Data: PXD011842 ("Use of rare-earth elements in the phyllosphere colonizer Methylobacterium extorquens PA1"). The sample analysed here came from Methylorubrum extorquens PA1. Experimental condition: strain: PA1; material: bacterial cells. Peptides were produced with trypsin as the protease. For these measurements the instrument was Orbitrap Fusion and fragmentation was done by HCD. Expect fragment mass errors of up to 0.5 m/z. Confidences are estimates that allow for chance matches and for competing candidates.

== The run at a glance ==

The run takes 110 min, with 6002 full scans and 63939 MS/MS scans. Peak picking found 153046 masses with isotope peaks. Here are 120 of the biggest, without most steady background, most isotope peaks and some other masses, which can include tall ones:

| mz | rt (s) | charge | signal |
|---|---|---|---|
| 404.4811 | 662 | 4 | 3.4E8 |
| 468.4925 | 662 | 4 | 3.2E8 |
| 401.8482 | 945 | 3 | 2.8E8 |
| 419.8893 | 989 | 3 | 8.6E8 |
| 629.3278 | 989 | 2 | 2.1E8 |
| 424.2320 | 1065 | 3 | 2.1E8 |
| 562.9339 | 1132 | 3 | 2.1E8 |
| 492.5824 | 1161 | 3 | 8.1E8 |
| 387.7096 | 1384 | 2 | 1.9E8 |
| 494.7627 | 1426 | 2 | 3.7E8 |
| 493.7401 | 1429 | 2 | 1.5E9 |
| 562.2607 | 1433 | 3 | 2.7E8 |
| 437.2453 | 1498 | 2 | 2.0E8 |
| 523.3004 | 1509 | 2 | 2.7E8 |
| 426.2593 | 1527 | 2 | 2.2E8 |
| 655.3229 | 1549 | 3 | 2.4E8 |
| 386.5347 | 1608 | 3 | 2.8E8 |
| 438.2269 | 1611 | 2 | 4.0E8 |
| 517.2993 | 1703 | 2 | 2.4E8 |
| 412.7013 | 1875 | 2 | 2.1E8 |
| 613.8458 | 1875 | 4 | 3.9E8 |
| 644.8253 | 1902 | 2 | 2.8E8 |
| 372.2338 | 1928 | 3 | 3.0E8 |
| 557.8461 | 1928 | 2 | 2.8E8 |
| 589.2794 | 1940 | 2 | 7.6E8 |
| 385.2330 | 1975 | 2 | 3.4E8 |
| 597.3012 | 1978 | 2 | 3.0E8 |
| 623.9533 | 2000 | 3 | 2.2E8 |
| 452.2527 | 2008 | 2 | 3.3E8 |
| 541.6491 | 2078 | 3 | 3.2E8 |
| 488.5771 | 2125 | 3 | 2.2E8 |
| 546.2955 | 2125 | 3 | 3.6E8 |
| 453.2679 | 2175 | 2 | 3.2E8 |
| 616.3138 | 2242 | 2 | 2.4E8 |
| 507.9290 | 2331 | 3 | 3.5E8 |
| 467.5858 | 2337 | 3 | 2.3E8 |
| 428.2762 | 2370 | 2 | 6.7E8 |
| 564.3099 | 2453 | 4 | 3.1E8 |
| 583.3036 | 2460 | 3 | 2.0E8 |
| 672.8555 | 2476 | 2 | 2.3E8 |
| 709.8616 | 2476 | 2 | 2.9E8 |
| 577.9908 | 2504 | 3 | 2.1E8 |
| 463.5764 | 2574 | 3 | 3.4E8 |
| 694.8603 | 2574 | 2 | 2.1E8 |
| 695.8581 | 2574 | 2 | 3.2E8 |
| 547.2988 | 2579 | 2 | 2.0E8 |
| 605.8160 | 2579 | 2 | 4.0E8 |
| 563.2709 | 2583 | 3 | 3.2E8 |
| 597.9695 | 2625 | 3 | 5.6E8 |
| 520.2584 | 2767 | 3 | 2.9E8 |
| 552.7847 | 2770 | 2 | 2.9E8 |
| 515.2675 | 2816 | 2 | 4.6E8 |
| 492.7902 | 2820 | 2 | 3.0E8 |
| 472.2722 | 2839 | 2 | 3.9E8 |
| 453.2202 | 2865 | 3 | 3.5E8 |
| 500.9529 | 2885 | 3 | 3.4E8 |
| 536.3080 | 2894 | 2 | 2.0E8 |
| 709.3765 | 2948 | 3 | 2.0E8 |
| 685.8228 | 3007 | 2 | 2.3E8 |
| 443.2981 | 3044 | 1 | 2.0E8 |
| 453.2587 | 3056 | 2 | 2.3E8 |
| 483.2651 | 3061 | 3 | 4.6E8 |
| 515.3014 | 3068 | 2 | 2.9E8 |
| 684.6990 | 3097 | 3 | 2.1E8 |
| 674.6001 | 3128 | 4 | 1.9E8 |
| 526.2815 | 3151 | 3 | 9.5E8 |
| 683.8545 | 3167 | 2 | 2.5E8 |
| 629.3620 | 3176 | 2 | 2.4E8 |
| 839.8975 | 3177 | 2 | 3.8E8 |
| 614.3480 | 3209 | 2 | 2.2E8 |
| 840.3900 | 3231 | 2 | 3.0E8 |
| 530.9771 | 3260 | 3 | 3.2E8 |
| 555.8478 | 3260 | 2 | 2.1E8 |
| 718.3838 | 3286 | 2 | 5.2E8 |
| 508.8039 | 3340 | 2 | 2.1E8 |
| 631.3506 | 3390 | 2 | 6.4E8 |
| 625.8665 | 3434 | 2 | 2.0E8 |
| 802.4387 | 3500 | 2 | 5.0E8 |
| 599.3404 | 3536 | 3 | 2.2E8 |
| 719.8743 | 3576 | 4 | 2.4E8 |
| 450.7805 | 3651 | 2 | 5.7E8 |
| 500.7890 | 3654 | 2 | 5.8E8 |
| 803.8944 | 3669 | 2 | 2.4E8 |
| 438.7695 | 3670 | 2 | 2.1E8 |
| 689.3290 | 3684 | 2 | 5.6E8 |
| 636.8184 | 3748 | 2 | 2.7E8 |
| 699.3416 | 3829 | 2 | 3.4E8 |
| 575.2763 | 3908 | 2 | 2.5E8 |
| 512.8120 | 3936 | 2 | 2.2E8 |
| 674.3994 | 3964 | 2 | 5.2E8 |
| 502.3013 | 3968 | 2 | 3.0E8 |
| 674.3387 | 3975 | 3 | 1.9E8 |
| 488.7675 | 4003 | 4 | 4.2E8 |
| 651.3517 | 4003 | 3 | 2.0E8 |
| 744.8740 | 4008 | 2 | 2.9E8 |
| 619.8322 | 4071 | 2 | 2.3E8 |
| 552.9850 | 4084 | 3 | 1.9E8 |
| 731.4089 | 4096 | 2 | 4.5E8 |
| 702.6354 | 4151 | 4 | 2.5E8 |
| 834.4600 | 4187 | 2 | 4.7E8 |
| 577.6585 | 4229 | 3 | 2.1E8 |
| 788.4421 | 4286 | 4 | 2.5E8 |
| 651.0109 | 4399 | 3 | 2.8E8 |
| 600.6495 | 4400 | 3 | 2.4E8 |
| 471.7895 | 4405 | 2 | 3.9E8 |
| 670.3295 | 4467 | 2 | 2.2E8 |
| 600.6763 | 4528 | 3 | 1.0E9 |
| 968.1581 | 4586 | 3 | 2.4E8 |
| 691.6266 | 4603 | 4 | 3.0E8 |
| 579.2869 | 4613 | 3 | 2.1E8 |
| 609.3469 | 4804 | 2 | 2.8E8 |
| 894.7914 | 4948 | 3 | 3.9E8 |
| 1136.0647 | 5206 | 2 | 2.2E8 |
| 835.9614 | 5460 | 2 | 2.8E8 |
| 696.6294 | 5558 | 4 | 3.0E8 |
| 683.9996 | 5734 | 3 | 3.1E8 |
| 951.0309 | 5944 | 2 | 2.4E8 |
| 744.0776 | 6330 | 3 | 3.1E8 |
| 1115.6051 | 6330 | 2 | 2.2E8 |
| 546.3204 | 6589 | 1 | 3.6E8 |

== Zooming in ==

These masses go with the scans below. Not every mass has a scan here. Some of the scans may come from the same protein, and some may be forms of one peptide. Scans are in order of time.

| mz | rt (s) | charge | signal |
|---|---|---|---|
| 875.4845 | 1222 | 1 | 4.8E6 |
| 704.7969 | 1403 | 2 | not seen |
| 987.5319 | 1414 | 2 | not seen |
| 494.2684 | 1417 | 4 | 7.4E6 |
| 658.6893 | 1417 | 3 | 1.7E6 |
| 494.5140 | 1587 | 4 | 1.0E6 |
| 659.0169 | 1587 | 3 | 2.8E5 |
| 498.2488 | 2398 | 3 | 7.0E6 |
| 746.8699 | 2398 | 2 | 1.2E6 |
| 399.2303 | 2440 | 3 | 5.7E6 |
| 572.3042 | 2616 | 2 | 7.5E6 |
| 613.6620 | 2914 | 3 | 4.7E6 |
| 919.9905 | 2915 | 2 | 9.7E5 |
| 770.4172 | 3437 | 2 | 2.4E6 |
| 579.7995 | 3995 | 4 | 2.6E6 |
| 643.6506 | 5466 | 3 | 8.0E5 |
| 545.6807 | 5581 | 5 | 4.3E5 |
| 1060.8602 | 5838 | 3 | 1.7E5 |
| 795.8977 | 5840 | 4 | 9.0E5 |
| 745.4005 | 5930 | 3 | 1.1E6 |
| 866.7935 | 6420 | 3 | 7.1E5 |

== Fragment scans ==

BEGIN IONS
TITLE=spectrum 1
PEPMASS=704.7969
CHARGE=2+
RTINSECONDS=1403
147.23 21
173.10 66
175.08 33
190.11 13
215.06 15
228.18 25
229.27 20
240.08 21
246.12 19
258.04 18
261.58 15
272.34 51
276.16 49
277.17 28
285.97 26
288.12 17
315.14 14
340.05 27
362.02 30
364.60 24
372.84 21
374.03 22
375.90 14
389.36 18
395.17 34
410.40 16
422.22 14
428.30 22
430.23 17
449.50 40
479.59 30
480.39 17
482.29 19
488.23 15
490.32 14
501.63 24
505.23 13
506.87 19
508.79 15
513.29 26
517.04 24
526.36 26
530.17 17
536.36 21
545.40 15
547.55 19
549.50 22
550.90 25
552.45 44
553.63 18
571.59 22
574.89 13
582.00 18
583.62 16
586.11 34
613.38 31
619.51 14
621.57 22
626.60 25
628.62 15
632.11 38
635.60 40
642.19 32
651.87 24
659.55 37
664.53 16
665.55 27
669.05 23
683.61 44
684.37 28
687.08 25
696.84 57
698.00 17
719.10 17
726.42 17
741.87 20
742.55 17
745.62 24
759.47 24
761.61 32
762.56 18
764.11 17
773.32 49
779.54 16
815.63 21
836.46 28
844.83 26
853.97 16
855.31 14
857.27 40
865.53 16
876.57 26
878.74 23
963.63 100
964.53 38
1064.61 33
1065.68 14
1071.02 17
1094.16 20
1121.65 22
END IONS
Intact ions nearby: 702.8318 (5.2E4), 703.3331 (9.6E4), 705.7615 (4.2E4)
Potential peptides:
1. DGDGTSDDEQITR: 0.99
Protein: Alpha-1,4-glucan:maltose-1-phosphate maltosyltransferase (glgE, B7KQL4, Methylorubrum extorquens)
Assigned peaks:
mz,ion
173.10,b_2
175.08,y_1
276.16,y_2
288.12,b_3
389.36,y_3
428.30,b_5-H2O
761.61,y_6
762.56,y_6 isotope
876.57,y_7
963.63,y_8
964.53,y_8 isotope
1064.61,y_9
1065.68,y_9 isotope
1121.65,y_10

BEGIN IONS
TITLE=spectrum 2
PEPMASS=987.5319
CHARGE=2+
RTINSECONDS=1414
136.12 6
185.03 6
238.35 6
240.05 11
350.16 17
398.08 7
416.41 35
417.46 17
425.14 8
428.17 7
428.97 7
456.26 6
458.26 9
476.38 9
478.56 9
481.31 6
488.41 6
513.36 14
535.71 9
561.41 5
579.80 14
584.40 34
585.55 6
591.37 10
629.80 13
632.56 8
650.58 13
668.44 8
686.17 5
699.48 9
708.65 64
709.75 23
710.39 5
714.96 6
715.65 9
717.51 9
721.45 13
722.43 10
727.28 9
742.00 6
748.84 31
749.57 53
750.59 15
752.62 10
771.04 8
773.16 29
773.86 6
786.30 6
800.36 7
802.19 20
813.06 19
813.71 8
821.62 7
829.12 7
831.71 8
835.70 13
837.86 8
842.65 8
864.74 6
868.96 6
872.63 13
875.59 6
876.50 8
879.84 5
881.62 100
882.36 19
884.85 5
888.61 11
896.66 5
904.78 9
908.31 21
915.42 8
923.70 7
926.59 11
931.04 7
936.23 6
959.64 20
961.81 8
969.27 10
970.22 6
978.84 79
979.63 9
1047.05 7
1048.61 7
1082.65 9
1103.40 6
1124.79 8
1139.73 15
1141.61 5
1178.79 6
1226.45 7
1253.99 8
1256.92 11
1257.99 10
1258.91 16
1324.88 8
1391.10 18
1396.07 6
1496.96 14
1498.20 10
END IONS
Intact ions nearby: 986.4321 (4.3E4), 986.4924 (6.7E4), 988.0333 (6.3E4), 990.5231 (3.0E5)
Potential peptides:
1. LVHGATAANGPGGTADAPLRK: 0.99
Protein: Leucine--tRNA ligase (leuS, B7KV50, Methylorubrum extorquens)
Assigned peaks:
mz,ion
350.16,b_3
416.41,y_3
478.56,b_5
513.36,y_4
561.41,b_6-H2O
584.40,y_5
585.55,y_5 isotope
632.56,b_7-H2O
650.58,b_7
699.48,y_6
721.45,b_8
748.84,y_16 2+
752.62,y_7-H2O
813.06,y_18 2+
835.70,b_9
875.59,b_10-NH3
881.62,y_19 2+
978.84,precursor-H2O 2+
1082.65,y_11
1139.73,y_12
1253.99,y_13
1324.88,y_14
1496.96,y_16

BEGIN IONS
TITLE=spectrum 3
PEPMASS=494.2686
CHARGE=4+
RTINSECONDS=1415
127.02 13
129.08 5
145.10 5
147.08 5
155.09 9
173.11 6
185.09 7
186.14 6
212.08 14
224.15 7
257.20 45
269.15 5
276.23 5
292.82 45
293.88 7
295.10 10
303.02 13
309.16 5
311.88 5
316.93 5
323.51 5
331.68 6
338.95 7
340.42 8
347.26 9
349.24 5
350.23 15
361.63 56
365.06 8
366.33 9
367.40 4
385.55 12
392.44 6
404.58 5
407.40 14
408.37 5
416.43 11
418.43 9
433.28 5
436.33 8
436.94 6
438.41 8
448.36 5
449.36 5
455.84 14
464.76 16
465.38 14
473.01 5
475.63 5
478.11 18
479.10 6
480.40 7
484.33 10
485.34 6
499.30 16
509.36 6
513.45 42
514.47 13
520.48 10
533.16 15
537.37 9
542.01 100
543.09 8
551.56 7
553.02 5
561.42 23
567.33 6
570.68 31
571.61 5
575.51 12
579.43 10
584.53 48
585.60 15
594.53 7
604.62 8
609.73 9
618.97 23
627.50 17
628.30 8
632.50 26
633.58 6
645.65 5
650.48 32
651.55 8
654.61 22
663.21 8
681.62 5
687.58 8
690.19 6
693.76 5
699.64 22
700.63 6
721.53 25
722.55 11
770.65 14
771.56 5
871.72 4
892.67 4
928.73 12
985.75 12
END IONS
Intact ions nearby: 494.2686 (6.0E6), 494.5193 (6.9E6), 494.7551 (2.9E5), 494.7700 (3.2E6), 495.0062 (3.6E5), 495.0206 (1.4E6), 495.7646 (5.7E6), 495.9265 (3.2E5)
The same neutral mass as scan 2, in a different charge state and at about the same time. Shared peaks include scan 2's b_3, b_7, b_8, y_3, y_4, y_5 and y_6.
Potential peptides:
1. LVHGATAANGPGGTADAPLRK: 0.99
Protein: Leucine--tRNA ligase (leuS, B7KV50, Methylorubrum extorquens)
Assigned peaks:
mz,ion
257.20,y_4 2+
292.82,y_5 2+
350.23,b_3
361.63,b_8 2+ or y_11 3+
407.40,b_4
408.37,b_4 isotope
416.43,y_3
418.43,b_9 2+
513.45,y_4
514.47,y_4 isotope
542.01,y_11 2+
561.42,b_6-H2O or y_12-H2O 2+
570.68,y_12 2+
579.43,b_6
584.53,y_5
585.60,y_5 isotope
627.50,y_13 2+
632.50,b_7-H2O
633.58,b_7-H2O isotope
650.48,b_7
651.55,b_7 isotope
663.21,y_14 2+
699.64,y_6
700.63,y_6 isotope
721.53,b_8
722.55,b_8 isotope
770.65,y_7
771.56,y_7 isotope
871.72,y_8
892.67,b_10
928.73,y_9
985.75,y_10

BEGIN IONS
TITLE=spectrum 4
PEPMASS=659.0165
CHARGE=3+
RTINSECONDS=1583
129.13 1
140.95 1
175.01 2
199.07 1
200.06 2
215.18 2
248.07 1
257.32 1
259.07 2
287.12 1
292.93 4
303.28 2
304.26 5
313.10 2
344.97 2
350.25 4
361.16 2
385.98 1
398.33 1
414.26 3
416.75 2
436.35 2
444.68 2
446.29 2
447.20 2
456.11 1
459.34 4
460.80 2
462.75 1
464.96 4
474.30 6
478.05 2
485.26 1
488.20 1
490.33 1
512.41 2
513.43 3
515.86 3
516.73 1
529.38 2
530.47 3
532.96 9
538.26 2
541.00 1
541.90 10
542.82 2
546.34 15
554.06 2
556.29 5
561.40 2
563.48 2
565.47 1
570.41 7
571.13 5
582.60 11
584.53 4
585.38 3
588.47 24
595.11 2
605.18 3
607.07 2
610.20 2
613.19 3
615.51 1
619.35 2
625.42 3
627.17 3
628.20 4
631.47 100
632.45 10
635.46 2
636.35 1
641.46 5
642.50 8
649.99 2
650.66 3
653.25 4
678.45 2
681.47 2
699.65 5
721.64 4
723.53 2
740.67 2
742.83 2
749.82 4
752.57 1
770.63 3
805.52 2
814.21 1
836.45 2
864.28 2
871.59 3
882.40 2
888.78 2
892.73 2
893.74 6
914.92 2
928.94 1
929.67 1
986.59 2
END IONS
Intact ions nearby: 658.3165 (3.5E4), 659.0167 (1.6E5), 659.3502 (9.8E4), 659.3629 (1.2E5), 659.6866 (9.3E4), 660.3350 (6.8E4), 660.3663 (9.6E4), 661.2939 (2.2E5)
Compared with scan 2, this peptide measures about 0.98 Da heavier. Recurring here: that scan's b_7, b_8, y_4, y_5 and y_6.
Potential peptides:
1. LVHGATAAN[Deamidated]GPGGTADAPLRK: 0.98
Protein: Leucine--tRNA ligase (leuS, B7KV50, Methylorubrum extorquens)
Assigned peaks:
mz,ion
513.43,y_4
532.96,y_11-H2O 2+
541.90,y_11 2+
582.60,y_19-H2O 3+
584.53,y_5
588.47,y_19 3+
628.20,y_13 2+
650.66,b_7
699.65,y_6
721.64,b_8
749.82,y_16 2+
770.63,y_7
871.59,y_8
893.74,b_10

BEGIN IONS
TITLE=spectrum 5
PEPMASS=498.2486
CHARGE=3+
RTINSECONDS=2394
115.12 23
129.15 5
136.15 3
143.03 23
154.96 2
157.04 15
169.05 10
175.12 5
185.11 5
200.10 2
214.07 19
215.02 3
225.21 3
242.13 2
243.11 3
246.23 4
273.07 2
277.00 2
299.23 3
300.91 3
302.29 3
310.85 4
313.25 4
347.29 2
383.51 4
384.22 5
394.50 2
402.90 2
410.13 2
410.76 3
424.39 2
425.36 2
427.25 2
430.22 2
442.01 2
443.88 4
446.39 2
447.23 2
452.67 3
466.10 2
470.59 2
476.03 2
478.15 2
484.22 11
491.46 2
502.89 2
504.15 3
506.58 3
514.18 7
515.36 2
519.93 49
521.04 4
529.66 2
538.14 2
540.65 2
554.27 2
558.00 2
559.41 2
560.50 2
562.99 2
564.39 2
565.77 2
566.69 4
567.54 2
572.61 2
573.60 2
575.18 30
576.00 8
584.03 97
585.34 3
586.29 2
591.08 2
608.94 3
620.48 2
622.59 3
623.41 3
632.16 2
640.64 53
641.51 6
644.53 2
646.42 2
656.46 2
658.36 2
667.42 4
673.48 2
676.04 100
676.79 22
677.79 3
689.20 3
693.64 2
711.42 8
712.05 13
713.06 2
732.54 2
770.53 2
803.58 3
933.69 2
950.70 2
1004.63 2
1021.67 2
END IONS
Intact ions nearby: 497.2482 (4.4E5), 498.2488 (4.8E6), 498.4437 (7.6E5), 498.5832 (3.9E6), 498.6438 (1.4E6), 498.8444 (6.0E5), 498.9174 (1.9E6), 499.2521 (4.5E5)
Potential peptides:
1. AAALQAFAEEC[Carbamidomethyl]RR: 0.99
Protein: Leucine--tRNA ligase (leuS, B7KV50, Methylorubrum extorquens)
Assigned peaks:
mz,ion
115.12,a_2
143.03,b_2
157.04,y_1-H2O
175.12,y_1
214.07,b_3
410.76,y_6 2+
484.22,y_7 2+
519.93,y_8 2+
575.18,y_9-H2O 2+ or y_9-NH3 2+
584.03,y_9 2+
640.64,y_10 2+
673.48,b_7
676.04,y_11 2+
711.42,y_12 2+

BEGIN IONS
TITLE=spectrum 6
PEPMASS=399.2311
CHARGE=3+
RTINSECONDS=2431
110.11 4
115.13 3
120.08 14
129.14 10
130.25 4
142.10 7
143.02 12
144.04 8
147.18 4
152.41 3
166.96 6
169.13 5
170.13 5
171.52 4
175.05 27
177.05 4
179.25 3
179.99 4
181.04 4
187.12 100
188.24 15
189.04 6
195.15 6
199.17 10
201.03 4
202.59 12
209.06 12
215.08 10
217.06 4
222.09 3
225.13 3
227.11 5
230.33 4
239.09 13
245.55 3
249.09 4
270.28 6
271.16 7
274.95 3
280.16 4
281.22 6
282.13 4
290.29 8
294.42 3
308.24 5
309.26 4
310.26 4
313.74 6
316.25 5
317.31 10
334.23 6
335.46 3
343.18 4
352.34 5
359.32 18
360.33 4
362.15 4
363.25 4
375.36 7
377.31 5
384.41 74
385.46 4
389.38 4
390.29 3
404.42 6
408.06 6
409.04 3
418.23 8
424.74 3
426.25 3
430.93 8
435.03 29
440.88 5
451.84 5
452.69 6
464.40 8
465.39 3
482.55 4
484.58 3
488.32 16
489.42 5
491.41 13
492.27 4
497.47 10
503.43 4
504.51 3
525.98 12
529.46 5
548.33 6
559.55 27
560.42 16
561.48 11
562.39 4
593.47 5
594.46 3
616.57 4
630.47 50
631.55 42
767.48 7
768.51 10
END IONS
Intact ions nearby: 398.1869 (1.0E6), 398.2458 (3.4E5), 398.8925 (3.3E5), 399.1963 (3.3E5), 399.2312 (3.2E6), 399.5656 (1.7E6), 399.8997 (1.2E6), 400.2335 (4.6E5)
Potential peptides: unknown

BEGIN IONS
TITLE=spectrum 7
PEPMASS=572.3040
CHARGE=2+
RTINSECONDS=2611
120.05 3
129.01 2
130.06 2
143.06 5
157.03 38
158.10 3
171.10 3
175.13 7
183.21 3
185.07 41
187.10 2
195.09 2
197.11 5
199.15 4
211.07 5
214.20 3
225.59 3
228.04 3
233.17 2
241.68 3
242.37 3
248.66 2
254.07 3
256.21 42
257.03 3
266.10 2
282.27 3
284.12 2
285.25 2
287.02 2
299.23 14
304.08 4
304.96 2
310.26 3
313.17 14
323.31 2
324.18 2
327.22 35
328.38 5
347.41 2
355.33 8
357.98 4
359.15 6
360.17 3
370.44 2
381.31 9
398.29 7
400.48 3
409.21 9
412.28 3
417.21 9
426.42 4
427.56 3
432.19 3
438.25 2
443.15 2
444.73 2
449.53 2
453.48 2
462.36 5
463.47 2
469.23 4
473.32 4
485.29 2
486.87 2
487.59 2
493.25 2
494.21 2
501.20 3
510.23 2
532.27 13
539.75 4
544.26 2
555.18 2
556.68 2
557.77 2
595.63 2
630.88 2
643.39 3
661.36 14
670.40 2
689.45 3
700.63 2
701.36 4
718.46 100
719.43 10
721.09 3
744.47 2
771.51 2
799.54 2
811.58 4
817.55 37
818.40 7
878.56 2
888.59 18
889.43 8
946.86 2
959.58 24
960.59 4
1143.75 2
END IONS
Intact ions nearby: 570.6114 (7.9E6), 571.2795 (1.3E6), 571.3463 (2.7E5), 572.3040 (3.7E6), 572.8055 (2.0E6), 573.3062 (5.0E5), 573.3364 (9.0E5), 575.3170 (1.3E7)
Potential peptides:
1. ALAAVGEDIER: 0.99
Protein: Leucine--tRNA ligase (leuS, B7KV50, Methylorubrum extorquens)
Assigned peaks:
mz,ion
157.03,a_2
175.13,y_1
185.07,b_2
256.21,b_3
299.23,a_4
304.08,y_2
327.22,b_4
409.21,y_7 2+
417.21,y_3
426.42,b_5
532.27,y_4
643.39,y_5-H2O
661.36,y_5
701.36,y_6-NH3
718.46,y_6
719.43,y_6 isotope
817.55,y_7
818.40,y_7 isotope
888.59,y_8
889.43,y_8 isotope
959.58,y_9
960.59,y_9 isotope

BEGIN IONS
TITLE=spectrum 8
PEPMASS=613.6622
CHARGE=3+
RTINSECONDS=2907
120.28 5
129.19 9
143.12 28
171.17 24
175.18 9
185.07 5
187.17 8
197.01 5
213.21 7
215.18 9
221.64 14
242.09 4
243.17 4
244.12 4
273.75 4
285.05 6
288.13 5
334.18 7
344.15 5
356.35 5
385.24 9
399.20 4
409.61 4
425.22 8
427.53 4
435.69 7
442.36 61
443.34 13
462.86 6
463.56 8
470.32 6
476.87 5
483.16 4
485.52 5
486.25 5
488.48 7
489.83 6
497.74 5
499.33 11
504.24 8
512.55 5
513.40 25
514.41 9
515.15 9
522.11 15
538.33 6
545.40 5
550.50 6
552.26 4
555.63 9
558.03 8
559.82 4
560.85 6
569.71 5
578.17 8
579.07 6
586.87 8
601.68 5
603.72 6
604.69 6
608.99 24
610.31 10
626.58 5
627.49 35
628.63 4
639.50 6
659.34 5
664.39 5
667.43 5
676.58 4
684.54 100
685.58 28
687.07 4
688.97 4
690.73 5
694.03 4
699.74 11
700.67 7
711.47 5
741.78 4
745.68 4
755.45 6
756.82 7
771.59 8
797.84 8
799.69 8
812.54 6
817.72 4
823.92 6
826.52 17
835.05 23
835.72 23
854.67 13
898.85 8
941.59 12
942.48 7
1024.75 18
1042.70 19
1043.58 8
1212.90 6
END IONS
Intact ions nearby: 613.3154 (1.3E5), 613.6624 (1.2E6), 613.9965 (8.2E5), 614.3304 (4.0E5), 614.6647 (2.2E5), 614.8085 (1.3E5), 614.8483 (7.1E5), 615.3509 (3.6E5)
Potential peptides:
1. AVADRLEGETLGNAPVAR: 0.99
Protein: Leucine--tRNA ligase (leuS, B7KV50, Methylorubrum extorquens)
Assigned peaks:
mz,ion
171.17,b_2
175.18,y_1
442.36,y_4
443.34,y_4 isotope
513.40,y_5 or b_5
522.11,b_10 2+
626.58,b_6
627.49,y_6
628.63,y_6 isotope
667.43,y_7-NH3
684.54,y_7
685.58,y_7 isotope
699.74,b_14 2+
755.45,b_7
797.84,b_16 2+
799.69,y_15 2+
812.54,b_8
835.05,y_16 2+
941.59,b_9
942.48,b_9 isotope
1042.70,b_10
1043.58,b_10 isotope

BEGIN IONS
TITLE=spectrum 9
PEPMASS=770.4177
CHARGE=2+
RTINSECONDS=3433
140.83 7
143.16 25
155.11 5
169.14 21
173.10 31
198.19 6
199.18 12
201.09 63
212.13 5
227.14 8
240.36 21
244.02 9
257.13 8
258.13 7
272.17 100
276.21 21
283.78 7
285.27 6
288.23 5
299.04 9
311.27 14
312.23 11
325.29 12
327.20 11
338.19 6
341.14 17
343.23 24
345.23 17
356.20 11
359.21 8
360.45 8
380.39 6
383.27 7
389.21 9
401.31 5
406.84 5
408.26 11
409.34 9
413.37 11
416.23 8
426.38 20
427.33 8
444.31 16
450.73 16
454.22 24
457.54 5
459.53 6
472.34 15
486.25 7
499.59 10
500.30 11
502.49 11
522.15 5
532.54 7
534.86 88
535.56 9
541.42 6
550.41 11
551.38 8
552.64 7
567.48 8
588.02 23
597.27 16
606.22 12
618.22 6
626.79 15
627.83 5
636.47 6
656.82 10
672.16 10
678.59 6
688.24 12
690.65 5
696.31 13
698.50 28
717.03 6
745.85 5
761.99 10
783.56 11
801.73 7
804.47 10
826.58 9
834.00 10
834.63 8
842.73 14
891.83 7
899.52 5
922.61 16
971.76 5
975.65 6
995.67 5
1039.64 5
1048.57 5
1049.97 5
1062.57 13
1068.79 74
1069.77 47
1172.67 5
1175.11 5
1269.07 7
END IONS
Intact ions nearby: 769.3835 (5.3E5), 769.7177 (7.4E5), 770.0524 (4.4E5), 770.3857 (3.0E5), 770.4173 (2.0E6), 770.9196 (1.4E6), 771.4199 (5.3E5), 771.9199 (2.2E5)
Potential peptides:
1. SLAAEPEGSPVILEK: 0.99
Protein: Alpha-1,4-glucan:maltose-1-phosphate maltosyltransferase (glgE, B7KQL4, Methylorubrum extorquens)
Assigned peaks:
mz,ion
173.10,a_2
201.09,b_2
272.17,b_3
276.21,y_2
325.29,b_4-H2O
343.23,b_4
389.21,y_3
444.31,a_5
454.22,b_5-H2O
472.34,b_5
502.49,y_4
534.86,y_10 2+
541.42,a_6
698.50,y_6 or b_7
842.73,y_8
971.76,y_9
1068.79,y_10
1069.77,y_10 isotope

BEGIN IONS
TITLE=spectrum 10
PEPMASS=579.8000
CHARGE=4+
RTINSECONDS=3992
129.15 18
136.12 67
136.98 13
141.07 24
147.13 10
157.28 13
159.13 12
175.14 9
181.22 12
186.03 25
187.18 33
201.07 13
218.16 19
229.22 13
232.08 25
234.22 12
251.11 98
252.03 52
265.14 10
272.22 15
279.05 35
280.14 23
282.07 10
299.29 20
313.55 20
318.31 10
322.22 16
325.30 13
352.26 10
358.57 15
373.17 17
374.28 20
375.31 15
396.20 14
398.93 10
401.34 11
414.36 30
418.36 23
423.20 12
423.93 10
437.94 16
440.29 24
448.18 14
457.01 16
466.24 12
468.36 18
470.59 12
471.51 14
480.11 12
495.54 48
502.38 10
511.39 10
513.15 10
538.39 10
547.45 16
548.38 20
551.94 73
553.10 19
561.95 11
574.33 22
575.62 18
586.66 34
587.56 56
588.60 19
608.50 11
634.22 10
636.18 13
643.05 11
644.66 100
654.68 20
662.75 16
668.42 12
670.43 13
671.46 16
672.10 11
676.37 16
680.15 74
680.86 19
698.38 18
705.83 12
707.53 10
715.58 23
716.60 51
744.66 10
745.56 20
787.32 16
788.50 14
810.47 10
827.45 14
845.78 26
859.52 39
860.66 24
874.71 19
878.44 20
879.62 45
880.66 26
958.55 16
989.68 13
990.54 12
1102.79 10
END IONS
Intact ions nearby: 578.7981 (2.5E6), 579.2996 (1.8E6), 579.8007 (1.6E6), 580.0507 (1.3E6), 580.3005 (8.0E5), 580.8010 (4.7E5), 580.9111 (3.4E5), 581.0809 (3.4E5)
Potential peptides:
1. C[Carbamidomethyl]VAHIYTLANALDEGLRGGASK: 0.99
Protein: Leucine--tRNA ligase (leuS, B7KV50, Methylorubrum extorquens)
Assigned peaks:
mz,ion
136.12,immonium Y
147.13,y_1
232.08,a_2
234.22,y_2
495.54,y_10 2+
551.94,y_11 2+
587.56,y_12 2+
644.66,y_13 2+
680.15,y_14 2+
745.56,y_8
958.55,b_8
989.68,y_10

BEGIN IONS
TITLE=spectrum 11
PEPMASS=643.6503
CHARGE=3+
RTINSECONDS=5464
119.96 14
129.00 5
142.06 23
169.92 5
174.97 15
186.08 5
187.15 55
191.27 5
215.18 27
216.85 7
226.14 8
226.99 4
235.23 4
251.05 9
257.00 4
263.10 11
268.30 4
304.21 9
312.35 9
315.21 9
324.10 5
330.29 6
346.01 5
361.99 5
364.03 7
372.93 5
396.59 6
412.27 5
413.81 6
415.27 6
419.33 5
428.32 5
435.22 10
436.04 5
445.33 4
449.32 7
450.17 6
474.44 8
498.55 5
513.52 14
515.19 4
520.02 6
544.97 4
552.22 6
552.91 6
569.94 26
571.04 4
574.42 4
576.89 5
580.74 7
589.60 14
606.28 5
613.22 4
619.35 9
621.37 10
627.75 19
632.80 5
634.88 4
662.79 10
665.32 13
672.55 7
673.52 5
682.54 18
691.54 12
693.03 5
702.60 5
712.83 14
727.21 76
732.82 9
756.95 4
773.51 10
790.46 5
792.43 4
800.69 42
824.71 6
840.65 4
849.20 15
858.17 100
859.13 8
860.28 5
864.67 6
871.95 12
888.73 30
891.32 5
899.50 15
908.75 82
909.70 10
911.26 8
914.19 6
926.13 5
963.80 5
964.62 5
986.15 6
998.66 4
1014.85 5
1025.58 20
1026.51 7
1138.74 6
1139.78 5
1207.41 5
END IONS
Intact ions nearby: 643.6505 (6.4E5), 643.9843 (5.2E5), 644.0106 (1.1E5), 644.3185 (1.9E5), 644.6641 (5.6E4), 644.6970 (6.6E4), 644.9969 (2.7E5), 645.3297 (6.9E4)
Potential peptides:
1. ITDFAQDLHDALDGLER: 0.99
Protein: Leucine--tRNA ligase (leuS, B7KV50, Methylorubrum extorquens)
Assigned peaks:
mz,ion
119.96,immonium F
174.97,y_1
187.15,a_2
215.18,b_2
304.21,y_2
312.35,b_3-H2O
330.29,b_3
474.44,y_4
513.52,y_9 2+
569.94,y_10 2+ or b_10-H2O 2+
589.60,y_5
627.75,y_11 2+
682.54,y_12-H2O 2+
691.54,y_12 2+
702.60,y_6
727.21,y_13 2+
756.95,b_14 2+
773.51,y_7
800.69,y_14 2+
849.20,y_15-H2O 2+
858.17,y_15 2+
888.73,y_8
899.50,y_16-H2O 2+
908.75,y_16 2+
1025.58,y_9
1026.51,y_9 isotope
1138.74,y_10

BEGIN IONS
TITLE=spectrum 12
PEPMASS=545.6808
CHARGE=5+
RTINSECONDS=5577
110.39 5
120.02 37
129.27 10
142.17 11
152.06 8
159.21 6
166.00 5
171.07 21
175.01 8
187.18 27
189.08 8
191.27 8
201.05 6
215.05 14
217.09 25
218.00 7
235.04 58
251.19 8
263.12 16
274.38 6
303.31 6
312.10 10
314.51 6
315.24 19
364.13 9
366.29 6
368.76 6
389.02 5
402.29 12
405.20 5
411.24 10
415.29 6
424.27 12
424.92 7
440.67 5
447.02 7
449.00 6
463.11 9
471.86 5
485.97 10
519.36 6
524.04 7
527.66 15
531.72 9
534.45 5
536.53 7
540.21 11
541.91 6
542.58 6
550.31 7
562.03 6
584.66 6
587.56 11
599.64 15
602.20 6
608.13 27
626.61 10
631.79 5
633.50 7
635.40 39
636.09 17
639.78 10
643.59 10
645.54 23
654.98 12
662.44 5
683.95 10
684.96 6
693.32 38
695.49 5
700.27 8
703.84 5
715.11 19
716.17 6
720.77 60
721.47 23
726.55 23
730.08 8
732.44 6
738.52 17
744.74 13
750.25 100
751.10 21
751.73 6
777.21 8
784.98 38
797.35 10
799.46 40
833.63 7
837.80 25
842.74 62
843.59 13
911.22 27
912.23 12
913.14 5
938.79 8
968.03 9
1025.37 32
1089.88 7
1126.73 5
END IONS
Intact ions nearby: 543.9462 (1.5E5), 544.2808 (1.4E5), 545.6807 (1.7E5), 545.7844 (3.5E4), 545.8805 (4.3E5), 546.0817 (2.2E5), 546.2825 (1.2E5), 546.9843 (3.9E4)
Compared with scan 11, the neutral mass is about 795.44 Da heavier. Recurring here: scan 11's b_2 and y_1. Moved by the same mass, divided by the ion's charge: that scan's y_9 2+ to 911.22 (y_15 2+ here), y_11 2+ to 1025.37 (y_17 2+ here).
Potential peptides:
1. ITDFAQDLHDALDGLERWPEKVR: 0.99
Protein: Leucine--tRNA ligase (leuS, B7KV50, Methylorubrum extorquens)
Assigned peaks:
mz,ion
120.02,immonium F
159.21,immonium W
175.01,y_1
187.18,a_2
215.05,b_2
274.38,y_2
312.10,b_3-H2O
402.29,y_3
485.97,y_7 2+
635.40,y_10 2+
645.54,y_16 3+
683.95,y_17 3+ or y_11-H2O 2+
693.32,y_11 2+
750.25,y_19 3+
784.98,y_13 2+
797.35,y_6-NH3
799.46,y_20 3+
837.80,y_21 3+
842.74,y_14 2+
911.22,y_15 2+
1025.37,y_17 2+

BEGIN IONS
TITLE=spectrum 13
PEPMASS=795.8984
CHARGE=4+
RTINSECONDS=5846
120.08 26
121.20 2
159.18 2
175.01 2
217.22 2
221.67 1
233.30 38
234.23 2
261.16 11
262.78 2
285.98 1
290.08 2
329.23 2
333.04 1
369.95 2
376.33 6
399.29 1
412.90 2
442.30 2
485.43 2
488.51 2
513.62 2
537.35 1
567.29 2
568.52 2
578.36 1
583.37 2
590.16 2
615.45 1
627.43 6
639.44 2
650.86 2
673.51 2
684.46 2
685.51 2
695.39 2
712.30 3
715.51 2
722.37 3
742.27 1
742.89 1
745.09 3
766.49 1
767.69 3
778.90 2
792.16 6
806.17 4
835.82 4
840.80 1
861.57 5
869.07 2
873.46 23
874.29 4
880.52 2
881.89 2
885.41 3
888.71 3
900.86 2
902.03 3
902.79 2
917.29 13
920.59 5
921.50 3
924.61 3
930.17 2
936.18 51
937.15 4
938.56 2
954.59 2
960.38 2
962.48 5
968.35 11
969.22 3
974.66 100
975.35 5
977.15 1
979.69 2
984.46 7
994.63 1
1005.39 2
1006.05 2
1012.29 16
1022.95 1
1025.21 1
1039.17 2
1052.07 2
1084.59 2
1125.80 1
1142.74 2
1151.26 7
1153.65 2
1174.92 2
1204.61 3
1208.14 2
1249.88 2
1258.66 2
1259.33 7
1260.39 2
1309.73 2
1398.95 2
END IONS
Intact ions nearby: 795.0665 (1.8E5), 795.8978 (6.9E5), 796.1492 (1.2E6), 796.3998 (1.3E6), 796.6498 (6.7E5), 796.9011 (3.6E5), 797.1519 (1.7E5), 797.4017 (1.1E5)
Potential peptides:
1. FLDGMTTDDAFKAVADRLEGETLGNAPVAR: 0.99
Protein: Leucine--tRNA ligase (leuS, B7KV50, Methylorubrum extorquens)
Assigned peaks:
mz,ion
120.08,immonium F
175.01,y_1
233.30,a_2
261.16,b_2
376.33,b_3
627.43,y_6
873.46,y_25 3+
880.52,y_9-H2O
917.29,y_26 3+
936.18,y_27 3+
968.35,y_28-H2O 3+ or a_9
1012.29,y_29 3+
1084.59,y_11
1208.14,y_23 2+

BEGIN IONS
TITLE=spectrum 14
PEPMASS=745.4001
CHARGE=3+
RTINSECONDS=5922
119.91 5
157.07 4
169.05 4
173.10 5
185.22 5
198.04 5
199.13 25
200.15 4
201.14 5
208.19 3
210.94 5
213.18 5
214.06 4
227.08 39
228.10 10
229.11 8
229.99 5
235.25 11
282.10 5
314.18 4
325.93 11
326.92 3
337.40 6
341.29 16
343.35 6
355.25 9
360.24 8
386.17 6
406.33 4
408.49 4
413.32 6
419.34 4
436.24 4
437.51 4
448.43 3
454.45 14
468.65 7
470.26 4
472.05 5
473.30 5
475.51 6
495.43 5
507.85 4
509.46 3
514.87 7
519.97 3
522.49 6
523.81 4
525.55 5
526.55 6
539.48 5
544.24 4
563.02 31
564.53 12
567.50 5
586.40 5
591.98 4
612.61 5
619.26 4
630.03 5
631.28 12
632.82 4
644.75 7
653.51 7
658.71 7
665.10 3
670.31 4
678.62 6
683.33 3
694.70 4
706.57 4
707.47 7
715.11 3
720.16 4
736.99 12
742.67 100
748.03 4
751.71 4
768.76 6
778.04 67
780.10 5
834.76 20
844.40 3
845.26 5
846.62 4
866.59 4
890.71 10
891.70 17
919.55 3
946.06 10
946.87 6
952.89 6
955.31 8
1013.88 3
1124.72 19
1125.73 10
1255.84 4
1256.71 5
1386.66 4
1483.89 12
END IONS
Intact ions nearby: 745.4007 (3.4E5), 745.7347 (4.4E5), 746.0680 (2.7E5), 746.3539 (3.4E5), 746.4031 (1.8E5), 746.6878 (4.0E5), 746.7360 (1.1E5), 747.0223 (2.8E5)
Potential peptides:
1. ILVQLIAPMMPHLAEESWR: 0.99
Protein: Leucine--tRNA ligase (leuS, B7KV50, Methylorubrum extorquens)
Assigned peaks:
mz,ion
199.13,a_2
227.08,b_2
343.35,y_2-H2O
448.43,y_3
454.45,b_4
563.02,y_9 2+
567.50,b_5
631.28,y_16-H2O 3+
706.57,y_5
742.67,y_12 2+
751.71,b_7
778.04,y_13 2+
834.76,y_14 2+
890.71,y_7
946.06,y_16-H2O 2+
955.31,y_16 2+
1124.72,y_9
1125.73,y_9 isotope
1255.84,y_10
1386.66,y_11
1483.89,y_12

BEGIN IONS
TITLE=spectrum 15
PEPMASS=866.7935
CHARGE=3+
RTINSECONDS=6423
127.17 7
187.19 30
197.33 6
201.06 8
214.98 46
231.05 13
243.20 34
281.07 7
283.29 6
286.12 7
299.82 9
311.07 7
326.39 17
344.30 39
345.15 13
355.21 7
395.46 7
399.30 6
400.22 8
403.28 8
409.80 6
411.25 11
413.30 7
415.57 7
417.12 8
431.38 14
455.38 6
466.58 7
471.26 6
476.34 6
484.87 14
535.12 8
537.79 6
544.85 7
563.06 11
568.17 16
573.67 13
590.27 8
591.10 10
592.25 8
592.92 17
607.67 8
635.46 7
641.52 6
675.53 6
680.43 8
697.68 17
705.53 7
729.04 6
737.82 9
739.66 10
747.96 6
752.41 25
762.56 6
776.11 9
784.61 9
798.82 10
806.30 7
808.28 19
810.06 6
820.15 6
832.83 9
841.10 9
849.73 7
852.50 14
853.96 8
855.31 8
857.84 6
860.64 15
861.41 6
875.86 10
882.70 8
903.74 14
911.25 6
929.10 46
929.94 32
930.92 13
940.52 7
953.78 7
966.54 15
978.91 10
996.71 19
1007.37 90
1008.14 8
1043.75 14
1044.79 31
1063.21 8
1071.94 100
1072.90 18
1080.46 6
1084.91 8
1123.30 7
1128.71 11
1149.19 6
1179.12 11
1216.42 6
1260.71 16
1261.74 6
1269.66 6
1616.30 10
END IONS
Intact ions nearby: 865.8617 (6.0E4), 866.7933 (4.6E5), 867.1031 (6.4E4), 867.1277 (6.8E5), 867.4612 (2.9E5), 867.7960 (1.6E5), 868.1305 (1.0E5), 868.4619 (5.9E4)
Potential peptides:
1. LETIEGVELIQIAEDLASGADKQR: 0.90
Protein: Alpha-1,4-glucan:maltose-1-phosphate maltosyltransferase (glgE, B7KQL4, Methylorubrum extorquens)
Assigned peaks:
mz,ion
214.98,a_2
243.20,b_2
326.39,b_3-H2O
344.30,b_3
413.30,y_3-H2O
417.12,y_8 2+
431.38,y_3
705.53,b_13 2+
808.28,y_15 2+
929.10,y_17 2+
966.54,b_9-H2O
978.91,y_18 2+
1007.37,y_19 2+
1071.94,y_20 2+
1084.91,b_21 2+
1179.12,y_22 2+
1260.71,y_12
1261.74,y_12 isotope

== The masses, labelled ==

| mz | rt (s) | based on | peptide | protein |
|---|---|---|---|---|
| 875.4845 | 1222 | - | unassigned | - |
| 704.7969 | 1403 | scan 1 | DGDGTSDDEQITR | glgE |
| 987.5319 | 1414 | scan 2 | LVHGATAANGPGGTADAPLRK | leuS |
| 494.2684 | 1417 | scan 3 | LVHGATAANGPGGTADAPLRK | leuS |
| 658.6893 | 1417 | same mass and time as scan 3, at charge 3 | LVHGATAANGPGGTADAPLRK | leuS |
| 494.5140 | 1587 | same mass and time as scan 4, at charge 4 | LVHGATAAN[Deamidated]GPGGTADAPLRK | leuS |
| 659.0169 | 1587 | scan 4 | LVHGATAAN[Deamidated]GPGGTADAPLRK | leuS |
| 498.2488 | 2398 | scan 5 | AAALQAFAEEC[Carbamidomethyl]RR | leuS |
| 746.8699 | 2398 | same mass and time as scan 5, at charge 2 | AAALQAFAEEC[Carbamidomethyl]RR | leuS |
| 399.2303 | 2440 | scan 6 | unassigned | - |
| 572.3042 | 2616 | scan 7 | ALAAVGEDIER | leuS |
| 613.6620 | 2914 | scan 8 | AVADRLEGETLGNAPVAR | leuS |
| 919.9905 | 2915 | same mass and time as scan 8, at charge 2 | AVADRLEGETLGNAPVAR | leuS |
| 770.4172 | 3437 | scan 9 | SLAAEPEGSPVILEK | glgE |
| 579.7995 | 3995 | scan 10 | C[Carbamidomethyl]VAHIYTLANALDEGLRGGASK | leuS |
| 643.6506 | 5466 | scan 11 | ITDFAQDLHDALDGLER | leuS |
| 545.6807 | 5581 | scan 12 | ITDFAQDLHDALDGLERWPEKVR | leuS |
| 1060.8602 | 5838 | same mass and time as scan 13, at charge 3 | FLDGMTTDDAFKAVADRLEGETLGNAPVAR | leuS |
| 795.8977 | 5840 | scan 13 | FLDGMTTDDAFKAVADRLEGETLGNAPVAR | leuS |
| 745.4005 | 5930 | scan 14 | ILVQLIAPMMPHLAEESWR | leuS |
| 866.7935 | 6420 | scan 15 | LETIEGVELIQIAEDLASGADKQR | glgE |

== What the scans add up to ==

- Scans 1, 9 and 15: 3 peptides of Alpha-1,4-glucan:maltose-1-phosphate maltosyltransferase (glgE, B7KQL4, Methylorubrum extorquens). These scans cover residues 92-104, 589-612 and 619-633 of its 1124 residues.
- Scans 2, 3, 4, 5, 7, 8, 10, 11, 12, 13 and 14: 9 peptides of Leucine--tRNA ligase (leuS, B7KV50, Methylorubrum extorquens). These scans cover residues 209-231, 295-307, 409-438, 701-721, 726-736, 742-763 and 772-790 of its 875 residues.